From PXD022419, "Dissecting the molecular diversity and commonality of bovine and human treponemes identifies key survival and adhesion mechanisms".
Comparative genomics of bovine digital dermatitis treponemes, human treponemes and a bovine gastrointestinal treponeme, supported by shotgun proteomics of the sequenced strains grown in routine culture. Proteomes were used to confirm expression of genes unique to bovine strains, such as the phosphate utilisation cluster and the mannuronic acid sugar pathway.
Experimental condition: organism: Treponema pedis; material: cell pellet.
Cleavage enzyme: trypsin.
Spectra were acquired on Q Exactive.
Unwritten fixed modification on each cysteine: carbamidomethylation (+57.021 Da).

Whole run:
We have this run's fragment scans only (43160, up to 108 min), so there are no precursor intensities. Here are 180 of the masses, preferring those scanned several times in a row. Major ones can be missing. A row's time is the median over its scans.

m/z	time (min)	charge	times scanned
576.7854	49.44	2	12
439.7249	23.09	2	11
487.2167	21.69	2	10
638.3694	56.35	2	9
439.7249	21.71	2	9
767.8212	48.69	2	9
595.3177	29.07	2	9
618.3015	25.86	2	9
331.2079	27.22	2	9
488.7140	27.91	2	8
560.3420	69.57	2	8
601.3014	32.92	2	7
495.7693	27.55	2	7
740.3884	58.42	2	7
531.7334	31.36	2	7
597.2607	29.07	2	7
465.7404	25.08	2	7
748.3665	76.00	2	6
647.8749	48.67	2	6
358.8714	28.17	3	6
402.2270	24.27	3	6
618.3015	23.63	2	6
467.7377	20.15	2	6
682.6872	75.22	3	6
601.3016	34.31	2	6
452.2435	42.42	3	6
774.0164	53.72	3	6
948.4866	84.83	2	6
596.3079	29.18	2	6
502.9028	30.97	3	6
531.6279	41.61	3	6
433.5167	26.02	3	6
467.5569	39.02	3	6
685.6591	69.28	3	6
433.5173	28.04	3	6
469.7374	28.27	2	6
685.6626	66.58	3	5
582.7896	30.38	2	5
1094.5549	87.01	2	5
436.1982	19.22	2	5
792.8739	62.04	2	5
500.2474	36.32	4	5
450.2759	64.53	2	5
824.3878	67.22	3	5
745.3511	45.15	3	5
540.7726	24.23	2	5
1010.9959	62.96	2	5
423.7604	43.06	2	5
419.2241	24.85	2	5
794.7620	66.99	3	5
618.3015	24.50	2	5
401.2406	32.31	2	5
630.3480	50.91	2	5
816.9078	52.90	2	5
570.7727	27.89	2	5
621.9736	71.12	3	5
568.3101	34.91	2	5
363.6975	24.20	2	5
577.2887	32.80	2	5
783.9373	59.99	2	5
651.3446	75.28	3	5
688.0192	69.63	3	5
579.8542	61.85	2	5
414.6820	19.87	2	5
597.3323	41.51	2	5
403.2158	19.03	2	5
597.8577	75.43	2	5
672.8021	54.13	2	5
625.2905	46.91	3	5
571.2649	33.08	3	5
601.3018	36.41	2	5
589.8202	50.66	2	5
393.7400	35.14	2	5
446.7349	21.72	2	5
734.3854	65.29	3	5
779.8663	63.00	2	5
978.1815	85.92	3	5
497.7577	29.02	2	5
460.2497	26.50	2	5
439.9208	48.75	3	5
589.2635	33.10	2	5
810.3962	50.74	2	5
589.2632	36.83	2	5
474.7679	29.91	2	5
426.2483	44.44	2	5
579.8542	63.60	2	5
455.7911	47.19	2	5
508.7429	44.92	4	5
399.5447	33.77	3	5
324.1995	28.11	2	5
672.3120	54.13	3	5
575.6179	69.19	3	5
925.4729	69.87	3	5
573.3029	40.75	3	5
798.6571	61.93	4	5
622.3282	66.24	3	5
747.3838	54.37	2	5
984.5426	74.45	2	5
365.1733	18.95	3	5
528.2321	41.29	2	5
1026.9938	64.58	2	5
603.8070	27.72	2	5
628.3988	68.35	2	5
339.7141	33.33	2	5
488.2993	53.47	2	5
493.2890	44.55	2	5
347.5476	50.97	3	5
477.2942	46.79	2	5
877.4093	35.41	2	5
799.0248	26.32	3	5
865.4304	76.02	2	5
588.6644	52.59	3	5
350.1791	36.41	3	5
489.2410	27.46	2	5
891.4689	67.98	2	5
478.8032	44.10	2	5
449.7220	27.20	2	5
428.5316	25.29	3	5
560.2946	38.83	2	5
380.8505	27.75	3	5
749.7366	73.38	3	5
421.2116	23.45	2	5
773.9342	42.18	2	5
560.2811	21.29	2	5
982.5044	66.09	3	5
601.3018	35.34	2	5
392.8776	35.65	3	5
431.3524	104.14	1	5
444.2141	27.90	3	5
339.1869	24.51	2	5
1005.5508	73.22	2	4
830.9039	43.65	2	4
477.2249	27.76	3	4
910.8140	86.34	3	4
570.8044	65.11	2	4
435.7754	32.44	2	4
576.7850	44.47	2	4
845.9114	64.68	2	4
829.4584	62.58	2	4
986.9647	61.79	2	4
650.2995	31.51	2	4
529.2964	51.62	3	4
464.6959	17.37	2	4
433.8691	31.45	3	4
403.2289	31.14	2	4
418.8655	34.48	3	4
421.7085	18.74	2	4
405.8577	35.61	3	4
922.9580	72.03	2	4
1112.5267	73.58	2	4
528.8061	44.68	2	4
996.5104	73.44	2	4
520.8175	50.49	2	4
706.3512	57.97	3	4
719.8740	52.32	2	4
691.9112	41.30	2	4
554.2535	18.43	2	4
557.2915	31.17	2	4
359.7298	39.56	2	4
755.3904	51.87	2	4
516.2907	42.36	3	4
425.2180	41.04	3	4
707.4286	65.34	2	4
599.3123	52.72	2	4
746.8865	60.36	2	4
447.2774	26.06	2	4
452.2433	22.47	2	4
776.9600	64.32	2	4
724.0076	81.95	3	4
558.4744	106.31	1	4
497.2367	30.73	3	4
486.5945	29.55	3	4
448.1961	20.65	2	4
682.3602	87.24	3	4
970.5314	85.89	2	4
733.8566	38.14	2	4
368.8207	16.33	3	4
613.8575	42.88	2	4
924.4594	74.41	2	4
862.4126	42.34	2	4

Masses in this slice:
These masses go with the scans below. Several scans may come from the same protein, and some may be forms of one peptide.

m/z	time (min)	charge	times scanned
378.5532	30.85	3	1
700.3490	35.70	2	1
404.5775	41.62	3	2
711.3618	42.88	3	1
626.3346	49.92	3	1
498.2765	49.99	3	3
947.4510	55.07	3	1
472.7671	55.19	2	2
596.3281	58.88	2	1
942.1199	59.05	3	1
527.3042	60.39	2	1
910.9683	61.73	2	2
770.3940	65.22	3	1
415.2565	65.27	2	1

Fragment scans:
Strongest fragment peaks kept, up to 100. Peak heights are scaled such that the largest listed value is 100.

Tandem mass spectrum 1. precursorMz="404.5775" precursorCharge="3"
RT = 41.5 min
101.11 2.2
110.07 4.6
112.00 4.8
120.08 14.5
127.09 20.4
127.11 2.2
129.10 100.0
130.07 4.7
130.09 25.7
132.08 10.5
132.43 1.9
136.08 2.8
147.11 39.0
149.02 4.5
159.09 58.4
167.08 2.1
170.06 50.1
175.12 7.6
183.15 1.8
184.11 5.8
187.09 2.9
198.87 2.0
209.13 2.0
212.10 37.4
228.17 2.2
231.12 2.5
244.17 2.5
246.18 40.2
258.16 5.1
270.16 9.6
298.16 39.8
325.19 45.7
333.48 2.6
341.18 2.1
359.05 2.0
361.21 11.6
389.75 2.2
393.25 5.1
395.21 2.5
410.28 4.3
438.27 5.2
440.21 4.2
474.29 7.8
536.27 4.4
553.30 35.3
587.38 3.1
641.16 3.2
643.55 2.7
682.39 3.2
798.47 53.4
Fragment matches: 101.11 -> imm. K | 129.10 -> y1-H2O | 130.09 -> y1-NH3 | 147.11 -> y1 | 159.09 -> imm. W | 228.17 -> y2-H2O | 246.18 -> y2 | 258.16 -> a2 | 325.19 -> int(PNL) | 361.21 -> y3 | 438.27 -> int(PNLI) | 474.29 -> y4 | 553.30 -> int(PNLID) | 587.38 -> y5 | 798.47 -> y7
Match: VWKPNLIDVK (prob. 70%); alternatively VWKPNLVEVK (prob. 25%)
Protein: Large ribosomal subunit protein bL28 (rpmB, S6A248, Treponema pedis), if the peptide is right

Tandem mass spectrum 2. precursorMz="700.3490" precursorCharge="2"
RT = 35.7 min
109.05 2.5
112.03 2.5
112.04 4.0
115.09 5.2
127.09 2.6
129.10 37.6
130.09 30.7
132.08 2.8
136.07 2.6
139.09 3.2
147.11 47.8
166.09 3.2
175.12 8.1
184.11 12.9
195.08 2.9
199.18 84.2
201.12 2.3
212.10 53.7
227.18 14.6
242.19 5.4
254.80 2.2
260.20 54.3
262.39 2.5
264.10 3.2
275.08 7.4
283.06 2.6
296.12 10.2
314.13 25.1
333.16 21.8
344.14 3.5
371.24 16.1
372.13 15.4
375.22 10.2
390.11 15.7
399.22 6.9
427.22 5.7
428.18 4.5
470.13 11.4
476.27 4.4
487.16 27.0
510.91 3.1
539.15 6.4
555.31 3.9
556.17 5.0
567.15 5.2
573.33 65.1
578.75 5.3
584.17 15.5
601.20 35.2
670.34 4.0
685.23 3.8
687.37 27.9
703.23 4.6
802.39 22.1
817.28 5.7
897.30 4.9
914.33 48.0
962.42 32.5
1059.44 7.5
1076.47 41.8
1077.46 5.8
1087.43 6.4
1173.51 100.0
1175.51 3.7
Fragment matches: 129.10 -> y1-H2O | 130.09 -> y1-NH3 | 147.11 -> y1 | 184.11 -> int(PN-CO) | 199.18 -> a2 | 212.10 -> int(PN) | 227.18 -> b2 | 242.19 -> y2-H2O | 260.20 -> y2 | 275.08 -> int(NC) | 296.12 -> int(PTD-H2O) | 314.13 -> int(PTD) | 372.13 -> int(PNC) | 375.22 -> y3 | 390.11 -> int(NCD) | 427.22 -> int(PTDI) | 428.18 -> int(DNPT) | 476.27 -> y4 | 487.16 -> int(PNCD) | 555.31 -> y5-H2O | 573.33 -> y5 | 578.75 -> y10-NH3++ | 601.20 -> int(PNCDN) | 670.34 -> y6-NH3 | 687.37 -> y6 | 802.39 -> y7 | 962.42 -> y8 | 1059.44 -> y9-NH3 | 1076.47 -> y9 | 1173.51 -> y10
Match: LIPNCDNPTDIK (prob. 99%)
Protein: Uncharacterized protein (TPE_1064, S5ZTV4, Treponema pedis)

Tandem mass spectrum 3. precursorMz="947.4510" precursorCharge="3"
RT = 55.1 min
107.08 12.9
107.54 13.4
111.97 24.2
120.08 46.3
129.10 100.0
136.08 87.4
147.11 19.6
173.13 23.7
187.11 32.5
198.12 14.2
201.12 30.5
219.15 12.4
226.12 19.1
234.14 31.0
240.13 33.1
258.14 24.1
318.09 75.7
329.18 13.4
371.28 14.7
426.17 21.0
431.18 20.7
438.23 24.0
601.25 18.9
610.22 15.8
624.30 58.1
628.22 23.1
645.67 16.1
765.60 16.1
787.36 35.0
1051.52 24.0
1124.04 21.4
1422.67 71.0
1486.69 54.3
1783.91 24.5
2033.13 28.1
Fragment matches: 120.08 -> imm. F | 129.10 -> y1-H2O | 136.08 -> imm. Y | 147.11 -> y1 | 173.13 -> a2 | 187.11 -> int(VS) | 198.12 -> int(PQ-CO) | 201.12 -> b2 | 226.12 -> int(PQ) | 234.14 -> y2 | 240.13 -> int(EK-H2O) | 258.14 -> int(EK) | 318.09 -> int(SDD) | 329.18 -> int(AEK) | 426.17 -> int(DYF) | 431.18 -> b4 | 438.23 -> y4 | 624.30 -> y6 | 787.36 -> y7 | 1124.04 -> y20++ | 1486.69 -> y13
Match: ISDDYFVSVAEKPQM(ox)EVVYGEGFSK (prob. 90%)
Protein: Uncharacterized protein (TPE_1064, S5ZTV4, Treponema pedis)

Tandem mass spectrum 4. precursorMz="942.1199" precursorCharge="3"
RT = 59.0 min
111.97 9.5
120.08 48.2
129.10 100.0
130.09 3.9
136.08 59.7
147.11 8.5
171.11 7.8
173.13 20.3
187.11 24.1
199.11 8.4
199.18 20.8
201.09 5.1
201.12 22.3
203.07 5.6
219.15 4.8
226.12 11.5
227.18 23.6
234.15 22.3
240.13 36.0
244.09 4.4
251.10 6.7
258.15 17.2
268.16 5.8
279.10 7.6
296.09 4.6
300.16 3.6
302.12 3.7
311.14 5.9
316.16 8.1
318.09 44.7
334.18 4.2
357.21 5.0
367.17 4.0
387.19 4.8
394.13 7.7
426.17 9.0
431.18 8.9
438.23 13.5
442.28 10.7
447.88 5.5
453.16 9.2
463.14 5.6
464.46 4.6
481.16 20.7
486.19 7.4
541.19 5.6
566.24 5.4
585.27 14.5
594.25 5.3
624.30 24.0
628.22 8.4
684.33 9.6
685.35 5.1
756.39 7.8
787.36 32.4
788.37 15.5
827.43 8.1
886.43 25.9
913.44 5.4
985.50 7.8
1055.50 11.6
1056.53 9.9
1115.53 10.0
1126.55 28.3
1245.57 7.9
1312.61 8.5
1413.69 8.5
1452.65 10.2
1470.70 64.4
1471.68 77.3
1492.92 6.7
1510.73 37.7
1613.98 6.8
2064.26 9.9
Compared with scan 3, this peptide measures about 15.99 Da lighter. The peaks in common include that scan's b2, b4, y1, y2, y4, y6 and y7. Shifted by that mass: scan 3's y13 to 1470.70.
Fragment matches: 120.08 -> imm. F | 129.10 -> y1-H2O | 130.09 -> y1-NH3 | 136.08 -> imm. Y | 147.11 -> y1 | 173.13 -> a2 | 201.12 -> b2 | 234.15 -> y2 | 240.13 -> int(SVA-H2O) | 244.09 -> int(GEG) | 258.15 -> int(SVA) | 318.09 -> int(SDD) | 334.18 -> int(FVS) | 357.21 -> int(VSVA) | 387.19 -> int(SVAE) | 394.13 -> int(DDY) | 426.17 -> int(DYF) | 431.18 -> b4 | 438.23 -> y4 | 481.16 -> int(SDDY) | 585.27 -> int(PQMEV) | 624.30 -> y6 | 787.36 -> y7 | 886.43 -> y8 | 985.50 -> y9 | 1245.57 -> y11 | 1312.61 -> y23++ | 1470.70 -> y13
Match: ISDDYFVSVAEKPQMEVVYGEGFSK (prob. 90%)
Protein: Uncharacterized protein (TPE_1064, S5ZTV4, Treponema pedis)

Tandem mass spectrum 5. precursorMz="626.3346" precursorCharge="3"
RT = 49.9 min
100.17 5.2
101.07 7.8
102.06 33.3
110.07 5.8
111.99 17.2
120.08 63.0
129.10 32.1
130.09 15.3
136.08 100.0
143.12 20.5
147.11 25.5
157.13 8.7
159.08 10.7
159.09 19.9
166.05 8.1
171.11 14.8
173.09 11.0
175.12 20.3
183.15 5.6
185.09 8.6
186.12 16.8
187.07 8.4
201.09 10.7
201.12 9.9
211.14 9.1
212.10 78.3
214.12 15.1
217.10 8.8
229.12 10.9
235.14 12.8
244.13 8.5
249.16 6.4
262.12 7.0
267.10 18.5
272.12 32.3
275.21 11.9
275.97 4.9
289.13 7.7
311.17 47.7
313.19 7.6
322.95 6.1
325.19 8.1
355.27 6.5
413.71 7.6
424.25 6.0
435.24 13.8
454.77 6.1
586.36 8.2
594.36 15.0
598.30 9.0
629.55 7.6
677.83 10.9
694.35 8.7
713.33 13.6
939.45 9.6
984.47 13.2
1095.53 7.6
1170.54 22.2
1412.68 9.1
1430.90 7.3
Fragment matches: 102.06 -> imm. E | 129.10 -> y1-H2O | 130.09 -> y1-NH3 | 136.08 -> imm. Y | 147.11 -> y1 | 183.15 -> a2 | 211.14 -> b2 | 275.21 -> y2 | 311.17 -> int(PNV) | 313.19 -> int(NVV) | 325.19 -> b3 | 413.71 -> y6++ | 424.25 -> b4 | 435.24 -> y3 | 594.36 -> b6 | 598.30 -> y4 | 677.83 -> y12++ | 713.33 -> y5 | 984.47 -> y8 | 1170.54 -> y10
Match: LPNVVALGETGLDYCKK (prob. 99%)
Protein: TatD family hydrolase (TPE_0558, S6A817, Treponema pedis)

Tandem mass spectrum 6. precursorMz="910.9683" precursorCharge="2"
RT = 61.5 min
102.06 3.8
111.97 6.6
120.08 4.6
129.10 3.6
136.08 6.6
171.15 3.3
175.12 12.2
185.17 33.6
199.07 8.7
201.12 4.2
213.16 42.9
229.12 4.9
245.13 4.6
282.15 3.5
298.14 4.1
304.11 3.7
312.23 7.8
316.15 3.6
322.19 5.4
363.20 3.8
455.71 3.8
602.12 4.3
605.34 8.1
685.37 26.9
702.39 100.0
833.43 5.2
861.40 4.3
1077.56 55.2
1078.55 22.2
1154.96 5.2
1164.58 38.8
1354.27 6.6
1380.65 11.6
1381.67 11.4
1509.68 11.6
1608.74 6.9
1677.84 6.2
Fragment matches: 102.06 -> imm. E | 120.08 -> imm. F | 175.12 -> y1 | 185.17 -> a2 | 201.12 -> int(VE-CO) | 213.16 -> b2 | 229.12 -> int(VE) | 245.13 -> int(PF) | 304.11 -> int(SES) | 312.23 -> b3 | 322.19 -> y2 | 605.34 -> y5 | 685.37 -> y6-NH3 | 702.39 -> y6 | 833.43 -> y7 | 1077.56 -> y9 | 1164.58 -> y10 | 1380.65 -> y12 | 1509.68 -> y13 | 1608.74 -> y14
Match: IVVESESPFMPPSVFR (prob. 99%)
Protein: TatD family hydrolase (TPE_0558, S6A817, Treponema pedis)

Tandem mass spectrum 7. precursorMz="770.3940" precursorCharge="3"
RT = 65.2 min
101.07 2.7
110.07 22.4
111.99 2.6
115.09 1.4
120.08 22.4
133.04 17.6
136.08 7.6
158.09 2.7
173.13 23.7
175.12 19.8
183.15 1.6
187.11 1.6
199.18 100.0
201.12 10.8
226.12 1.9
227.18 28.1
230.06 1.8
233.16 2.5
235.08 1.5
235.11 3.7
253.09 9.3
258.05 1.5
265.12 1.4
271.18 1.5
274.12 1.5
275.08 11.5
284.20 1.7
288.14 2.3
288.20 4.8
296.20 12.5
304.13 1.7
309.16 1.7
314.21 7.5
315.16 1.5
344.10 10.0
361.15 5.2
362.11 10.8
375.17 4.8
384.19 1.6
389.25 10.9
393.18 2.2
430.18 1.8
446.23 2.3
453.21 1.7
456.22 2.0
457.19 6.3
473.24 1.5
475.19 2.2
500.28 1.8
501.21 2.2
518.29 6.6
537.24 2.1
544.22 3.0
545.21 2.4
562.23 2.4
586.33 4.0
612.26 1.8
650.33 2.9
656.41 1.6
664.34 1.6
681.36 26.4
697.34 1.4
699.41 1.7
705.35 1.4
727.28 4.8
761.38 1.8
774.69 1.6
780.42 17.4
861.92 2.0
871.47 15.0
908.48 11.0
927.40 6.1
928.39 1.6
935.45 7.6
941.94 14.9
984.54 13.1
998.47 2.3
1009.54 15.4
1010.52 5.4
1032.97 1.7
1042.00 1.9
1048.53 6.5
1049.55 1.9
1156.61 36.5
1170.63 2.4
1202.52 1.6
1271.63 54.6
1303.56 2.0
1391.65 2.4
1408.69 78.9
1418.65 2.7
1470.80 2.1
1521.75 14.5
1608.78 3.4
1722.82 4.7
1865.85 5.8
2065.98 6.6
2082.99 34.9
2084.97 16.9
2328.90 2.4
Fragment matches: 101.07 -> imm. Q | 110.07 -> imm. H | 120.08 -> imm. F | 133.04 -> imm. C(cam) | 136.08 -> imm. Y | 158.09 -> y1-NH3 | 173.13 -> int(IS-CO) | 175.12 -> y1 | 199.18 -> a2 | 201.12 -> int(IS) | 227.18 -> b2 | 253.09 -> int(HD) | 271.18 -> y2-NH3 | 274.12 -> int(IC) | 275.08 -> int(CN) | 288.20 -> y2 | 296.20 -> b3-H2O | 314.21 -> b3 | 315.16 -> int(NSL) | 344.10 -> int(CNS-H2O) | 361.15 -> int(SIC) | 362.11 -> int(CNS) | 389.25 -> y3 | 446.23 -> y7-NH3++ | 453.21 -> int(SLHD) | 500.28 -> y4-H2O | 501.21 -> int(HDFT) | 518.29 -> y4 | 664.34 -> y5-NH3 | 681.36 -> y5 | 761.38 -> y12++ | 780.42 -> y6 | 861.92 -> y14++ | 908.48 -> y7 | 941.94 -> y15++ | 1009.54 -> y8 | 1042.00 -> y17++ | 1156.61 -> y9 | 1271.63 -> y10 | 1391.65 -> y11-NH3 | 1408.69 -> y11 | 1521.75 -> y12 | 1608.78 -> y13 | 1722.82 -> y14 | 1865.85 -> y15-NH3 | 2065.98 -> y17-NH3 | 2082.99 -> y17
Match: IISICNSLHDFTQVYETLR (prob. 99%)
Protein: TatD family hydrolase (TPE_0558, S6A817, Treponema pedis)

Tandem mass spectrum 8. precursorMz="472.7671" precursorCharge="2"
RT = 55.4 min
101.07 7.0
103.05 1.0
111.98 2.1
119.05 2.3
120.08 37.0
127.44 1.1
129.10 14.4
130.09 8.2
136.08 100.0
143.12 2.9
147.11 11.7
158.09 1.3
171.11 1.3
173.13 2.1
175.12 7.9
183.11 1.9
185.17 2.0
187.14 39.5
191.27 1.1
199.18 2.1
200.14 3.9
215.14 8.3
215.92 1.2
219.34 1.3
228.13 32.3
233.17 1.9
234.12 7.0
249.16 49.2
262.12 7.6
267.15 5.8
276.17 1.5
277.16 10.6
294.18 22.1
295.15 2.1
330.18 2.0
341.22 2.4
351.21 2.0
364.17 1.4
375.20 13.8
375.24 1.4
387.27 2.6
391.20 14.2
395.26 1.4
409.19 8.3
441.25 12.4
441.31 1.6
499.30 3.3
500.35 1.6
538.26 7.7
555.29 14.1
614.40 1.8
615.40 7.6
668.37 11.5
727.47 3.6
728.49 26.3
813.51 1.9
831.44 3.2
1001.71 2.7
Fragment matches: 120.08 -> imm. F | 129.10 -> y1-H2O | 130.09 -> y1-NH3 | 136.08 -> imm. Y | 147.11 -> y1 | 200.14 -> int(IN-CO) | 228.13 -> int(IN) | 234.12 -> int(NF-CO) | 249.16 -> a2 | 262.12 -> int(NF) | 267.15 -> int(FF-CO) | 276.17 -> y2-H2O | 277.16 -> b2 | 294.18 -> y2 | 295.15 -> int(FF) | 375.20 -> int(INF) | 391.20 -> int(YIN) | 409.19 -> int(NFF) | 441.25 -> y3 | 538.26 -> y4-NH3 | 555.29 -> y4 | 668.37 -> y5 | 831.44 -> y6
Match: LYINFFK (prob. 99%)
Protein: Uncharacterized protein (TPE_1064, S5ZTV4, Treponema pedis)

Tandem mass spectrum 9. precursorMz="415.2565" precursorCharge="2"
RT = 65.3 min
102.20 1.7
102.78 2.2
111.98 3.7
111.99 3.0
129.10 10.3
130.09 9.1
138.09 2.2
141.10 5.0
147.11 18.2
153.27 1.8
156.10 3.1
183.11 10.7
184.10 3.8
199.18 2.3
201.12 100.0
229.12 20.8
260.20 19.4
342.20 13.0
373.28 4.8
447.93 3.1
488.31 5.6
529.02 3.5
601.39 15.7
Fragment matches: 129.10 -> y1-H2O | 130.09 -> y1-NH3 | 147.11 -> y1 | 201.12 -> a2 | 229.12 -> b2 | 260.20 -> y2 | 342.20 -> b3 | 373.28 -> y3 | 488.31 -> y4 | 601.39 -> y5
Match: DLLDILK (prob. 99%)
Protein: TatD family hydrolase (TPE_0558, S6A817, Treponema pedis)

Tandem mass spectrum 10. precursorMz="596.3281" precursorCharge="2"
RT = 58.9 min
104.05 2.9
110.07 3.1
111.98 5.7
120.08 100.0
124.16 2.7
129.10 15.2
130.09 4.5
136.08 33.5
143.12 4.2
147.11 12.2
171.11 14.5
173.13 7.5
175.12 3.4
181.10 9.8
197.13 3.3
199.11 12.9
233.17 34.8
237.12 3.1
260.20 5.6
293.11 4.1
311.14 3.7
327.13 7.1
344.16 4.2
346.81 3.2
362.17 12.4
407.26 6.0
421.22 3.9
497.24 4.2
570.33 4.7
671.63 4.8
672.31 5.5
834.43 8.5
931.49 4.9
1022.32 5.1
Fragment matches: 120.08 -> imm. F | 129.10 -> y1-H2O | 130.09 -> y1-NH3 | 136.08 -> imm. Y | 147.11 -> y1 | 171.11 -> int(PT-CO) | 181.10 -> int(PT-H2O) | 199.11 -> int(PT) | 233.17 -> a2 | 260.20 -> y2 | 311.14 -> int(YF) | 327.13 -> int(YY) | 362.17 -> int(PTY) | 407.26 -> y3 | 570.33 -> y4 | 834.43 -> y6 | 931.49 -> y7
Match: LFPTYYFIK (prob. 99%)
Protein: ABC-2 type transporter transmembrane domain-containing protein (TPE_0788, S6A864, Treponema pedis)

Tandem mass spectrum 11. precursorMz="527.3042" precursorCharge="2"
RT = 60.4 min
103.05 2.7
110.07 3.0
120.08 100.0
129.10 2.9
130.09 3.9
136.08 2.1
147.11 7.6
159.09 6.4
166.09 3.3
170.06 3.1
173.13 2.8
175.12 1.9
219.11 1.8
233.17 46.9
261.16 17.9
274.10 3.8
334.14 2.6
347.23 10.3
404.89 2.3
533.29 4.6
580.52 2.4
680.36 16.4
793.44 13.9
Fragment matches: 120.08 -> imm. F | 129.10 -> y1-H2O | 130.09 -> y1-NH3 | 147.11 -> y1 | 219.11 -> int(FA) | 233.17 -> a2 | 261.16 -> b2 | 274.10 -> int(ADS) | 347.23 -> y3 | 533.29 -> y5 | 680.36 -> y6 | 793.44 -> y7
Match: FLLFADSLK (prob. 99%)
Protein: ABC-2 type transporter transmembrane domain-containing protein (TPE_0788, S6A864, Treponema pedis)

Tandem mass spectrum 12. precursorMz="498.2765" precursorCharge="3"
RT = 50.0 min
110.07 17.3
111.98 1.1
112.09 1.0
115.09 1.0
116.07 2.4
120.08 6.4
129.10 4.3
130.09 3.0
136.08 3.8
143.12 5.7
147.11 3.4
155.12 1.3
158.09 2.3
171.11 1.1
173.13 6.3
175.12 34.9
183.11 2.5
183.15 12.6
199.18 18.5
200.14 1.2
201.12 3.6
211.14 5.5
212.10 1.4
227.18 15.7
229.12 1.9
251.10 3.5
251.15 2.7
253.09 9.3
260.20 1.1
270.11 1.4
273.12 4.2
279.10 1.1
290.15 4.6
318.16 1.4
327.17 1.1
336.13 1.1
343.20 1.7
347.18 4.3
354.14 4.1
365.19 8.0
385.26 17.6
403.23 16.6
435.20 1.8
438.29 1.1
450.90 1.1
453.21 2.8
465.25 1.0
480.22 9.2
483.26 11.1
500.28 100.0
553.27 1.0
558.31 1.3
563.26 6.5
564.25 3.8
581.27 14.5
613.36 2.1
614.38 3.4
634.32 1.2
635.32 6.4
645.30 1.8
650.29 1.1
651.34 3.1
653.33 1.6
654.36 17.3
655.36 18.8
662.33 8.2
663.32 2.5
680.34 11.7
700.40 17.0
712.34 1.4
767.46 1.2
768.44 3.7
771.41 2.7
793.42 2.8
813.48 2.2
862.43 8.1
Fragment matches: 112.09 -> imm. R-NH3 | 158.09 -> y1-NH3 | 173.13 -> int(TV-CO) | 175.12 -> y1 | 183.11 -> int(TV-H2O) | 183.15 -> int(LP-CO) | 200.14 -> a2 | 201.12 -> int(TV) | 211.14 -> int(LP) | 229.12 -> int(LD) | 251.15 -> int(LH) | 253.09 -> int(HD) | 273.12 -> y2-NH3 | 290.15 -> y2 | 336.13 -> int(HDT-H2O) | 347.18 -> b3-H2O | 354.14 -> int(HDT) | 365.19 -> b3 | 403.23 -> y3 | 453.21 -> int(HDTV) | 480.22 -> b4 | 483.26 -> y4-NH3 | 500.28 -> y4 | 563.26 -> b5-H2O | 581.27 -> b5 | 613.36 -> y5 | 651.34 -> b12-NH3++ | 662.33 -> b6-H2O | 680.34 -> b6 | 700.40 -> y6 | 793.42 -> b7 | 813.48 -> y7 | 862.43 -> b8-H2O
Match: NLHDTVLSLPLDR (prob. 99%)
Protein: TatD family hydrolase (TPE_0558, S6A817, Treponema pedis)

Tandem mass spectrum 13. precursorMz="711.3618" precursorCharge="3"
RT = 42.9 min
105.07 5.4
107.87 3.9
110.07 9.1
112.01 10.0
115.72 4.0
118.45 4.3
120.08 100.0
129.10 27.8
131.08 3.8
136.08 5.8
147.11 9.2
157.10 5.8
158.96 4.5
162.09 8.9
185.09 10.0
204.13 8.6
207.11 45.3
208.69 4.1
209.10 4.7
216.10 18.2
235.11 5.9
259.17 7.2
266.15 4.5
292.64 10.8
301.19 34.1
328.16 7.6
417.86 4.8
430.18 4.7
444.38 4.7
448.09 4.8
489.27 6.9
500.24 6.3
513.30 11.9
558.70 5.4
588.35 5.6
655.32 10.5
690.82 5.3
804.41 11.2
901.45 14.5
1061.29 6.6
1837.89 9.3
Fragment matches: 110.07 -> imm. H | 120.08 -> imm. F | 129.10 -> y1-H2O | 136.08 -> imm. Y | 147.11 -> y1 | 157.10 -> int(VG) | 185.09 -> int(SP) | 204.13 -> y2 | 207.11 -> a2 | 209.10 -> int(HA) | 235.11 -> b2 | 301.19 -> y3 | 489.27 -> y5 | 655.32 -> int(PSVYHA) | 804.41 -> y8 | 901.45 -> y9
Match: FSPSVYHAVGVSPSEVTSPGK (prob. 90%)
Protein: TatD family hydrolase (TPE_0558, S6A817, Treponema pedis)

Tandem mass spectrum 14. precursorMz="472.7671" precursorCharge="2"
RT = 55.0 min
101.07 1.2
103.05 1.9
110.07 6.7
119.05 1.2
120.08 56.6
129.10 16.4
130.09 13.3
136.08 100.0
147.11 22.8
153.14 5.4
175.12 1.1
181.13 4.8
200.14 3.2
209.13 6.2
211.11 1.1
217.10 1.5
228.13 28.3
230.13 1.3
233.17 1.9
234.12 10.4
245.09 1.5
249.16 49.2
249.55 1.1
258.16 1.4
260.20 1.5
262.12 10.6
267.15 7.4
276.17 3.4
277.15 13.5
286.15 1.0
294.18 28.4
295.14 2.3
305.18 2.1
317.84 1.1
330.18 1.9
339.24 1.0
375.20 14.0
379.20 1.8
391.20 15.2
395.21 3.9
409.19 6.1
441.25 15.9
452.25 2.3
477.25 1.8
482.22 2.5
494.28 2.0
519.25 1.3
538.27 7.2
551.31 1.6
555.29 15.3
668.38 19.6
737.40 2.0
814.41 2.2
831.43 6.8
The same precursor as scan 8 and at about the same time. The peaks in common include scan 8's b2, y1, y2, y3, y4 and y5.
Fragment matches: 120.08 -> imm. F | 129.10 -> y1-H2O | 130.09 -> y1-NH3 | 136.08 -> imm. Y | 147.11 -> y1 | 200.14 -> int(IN-CO) | 228.13 -> int(IN) | 234.12 -> int(NF-CO) | 249.16 -> a2 | 262.12 -> int(NF) | 267.15 -> int(FF-CO) | 276.17 -> y2-H2O | 277.15 -> b2 | 294.18 -> y2 | 295.14 -> int(FF) | 375.20 -> int(INF) | 391.20 -> int(YIN) | 409.19 -> int(NFF) | 441.25 -> y3 | 538.27 -> y4-NH3 | 555.29 -> y4 | 668.38 -> y5
Match: LYINFFK (prob. 99%)
Protein: Uncharacterized protein (TPE_1064, S5ZTV4, Treponema pedis)

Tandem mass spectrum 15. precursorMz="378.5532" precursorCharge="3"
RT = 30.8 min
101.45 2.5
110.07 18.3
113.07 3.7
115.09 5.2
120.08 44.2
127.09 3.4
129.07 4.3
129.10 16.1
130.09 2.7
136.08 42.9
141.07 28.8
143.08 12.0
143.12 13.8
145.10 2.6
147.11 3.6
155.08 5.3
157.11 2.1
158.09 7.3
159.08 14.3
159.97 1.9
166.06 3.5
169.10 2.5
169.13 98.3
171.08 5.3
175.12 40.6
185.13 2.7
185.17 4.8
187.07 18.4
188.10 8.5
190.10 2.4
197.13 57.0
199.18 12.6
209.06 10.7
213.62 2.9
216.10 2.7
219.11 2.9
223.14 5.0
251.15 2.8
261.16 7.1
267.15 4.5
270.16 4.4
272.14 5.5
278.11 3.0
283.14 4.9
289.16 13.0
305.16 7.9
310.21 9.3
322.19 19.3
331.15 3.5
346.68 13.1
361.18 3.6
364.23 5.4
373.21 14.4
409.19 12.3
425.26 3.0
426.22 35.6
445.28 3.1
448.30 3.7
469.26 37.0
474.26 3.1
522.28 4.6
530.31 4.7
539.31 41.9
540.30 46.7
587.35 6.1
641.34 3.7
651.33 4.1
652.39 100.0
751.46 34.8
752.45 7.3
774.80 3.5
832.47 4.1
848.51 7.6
Fragment matches: 110.07 -> imm. H | 157.11 -> y1-H2O | 158.09 -> y1-NH3 | 159.08 -> a2 | 175.12 -> y1 | 187.07 -> b2 | 213.62 -> y3++ | 270.16 -> y4++ | 272.14 -> y2-NH3 | 289.16 -> y2 | 310.21 -> int(PVI) | 364.23 -> int(IIH) | 409.19 -> y3-NH3 | 426.22 -> y3 | 522.28 -> y4-NH3 | 539.31 -> y4 | 652.39 -> y5 | 751.46 -> y6 | 848.51 -> y7
Match: ADVPVIIHNR (prob. 99%)
Protein: TatD family hydrolase (TPE_0558, S6A817, Treponema pedis)

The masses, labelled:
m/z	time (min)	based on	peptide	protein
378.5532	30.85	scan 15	ADVPVIIHNR	TatD family hydrolase (S6A817)
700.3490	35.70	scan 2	LIPNCDNPTDIK	Uncharacterized protein (S5ZTV4)
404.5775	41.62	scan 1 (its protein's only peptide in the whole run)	VWKPNLIDVK (uncertain)	rpmB, if the peptide is right (rests on one peptide)
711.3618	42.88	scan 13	FSPSVYHAVGVSPSEVTSPGK	TatD family hydrolase (S6A817)
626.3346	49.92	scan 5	LPNVVALGETGLDYCKK	TatD family hydrolase (S6A817)
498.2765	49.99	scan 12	NLHDTVLSLPLDR	TatD family hydrolase (S6A817)
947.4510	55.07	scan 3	ISDDYFVSVAEKPQM(ox)EVVYGEGFSK	Uncharacterized protein (S5ZTV4)
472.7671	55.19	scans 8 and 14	LYINFFK	Uncharacterized protein (S5ZTV4)
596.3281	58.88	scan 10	LFPTYYFIK	ABC-2 type transporter transmembrane domain-containing protein (S6A864)
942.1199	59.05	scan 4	ISDDYFVSVAEKPQMEVVYGEGFSK	Uncharacterized protein (S5ZTV4)
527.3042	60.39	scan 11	FLLFADSLK	ABC-2 type transporter transmembrane domain-containing protein (S6A864)
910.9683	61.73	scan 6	IVVESESPFMPPSVFR	TatD family hydrolase (S6A817)
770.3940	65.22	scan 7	IISICNSLHDFTQVYETLR	TatD family hydrolase (S6A817)
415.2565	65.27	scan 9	DLLDILK	TatD family hydrolase (S6A817)

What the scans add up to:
- Scans 2, 3, 4, 8 and 14: 3 peptides of Uncharacterized protein (TPE_1064, S5ZTV4, Treponema pedis). These scans cover residues 27-51 and 137-155 of its 173 residues.
- Scans 5, 6, 7, 9, 12, 13 and 15: 7 peptides of TatD family hydrolase (TPE_0558, S6A817, Treponema pedis). These scans cover residues 35-74, 86-102, 123-132, 137-143 and 186-214 of its 257 residues.
- Scans 10 and 11: 2 peptides of ABC-2 type transporter transmembrane domain-containing protein (TPE_0788, S6A864, Treponema pedis). These scans cover residues 145-153 and 335-343 of its 389 residues.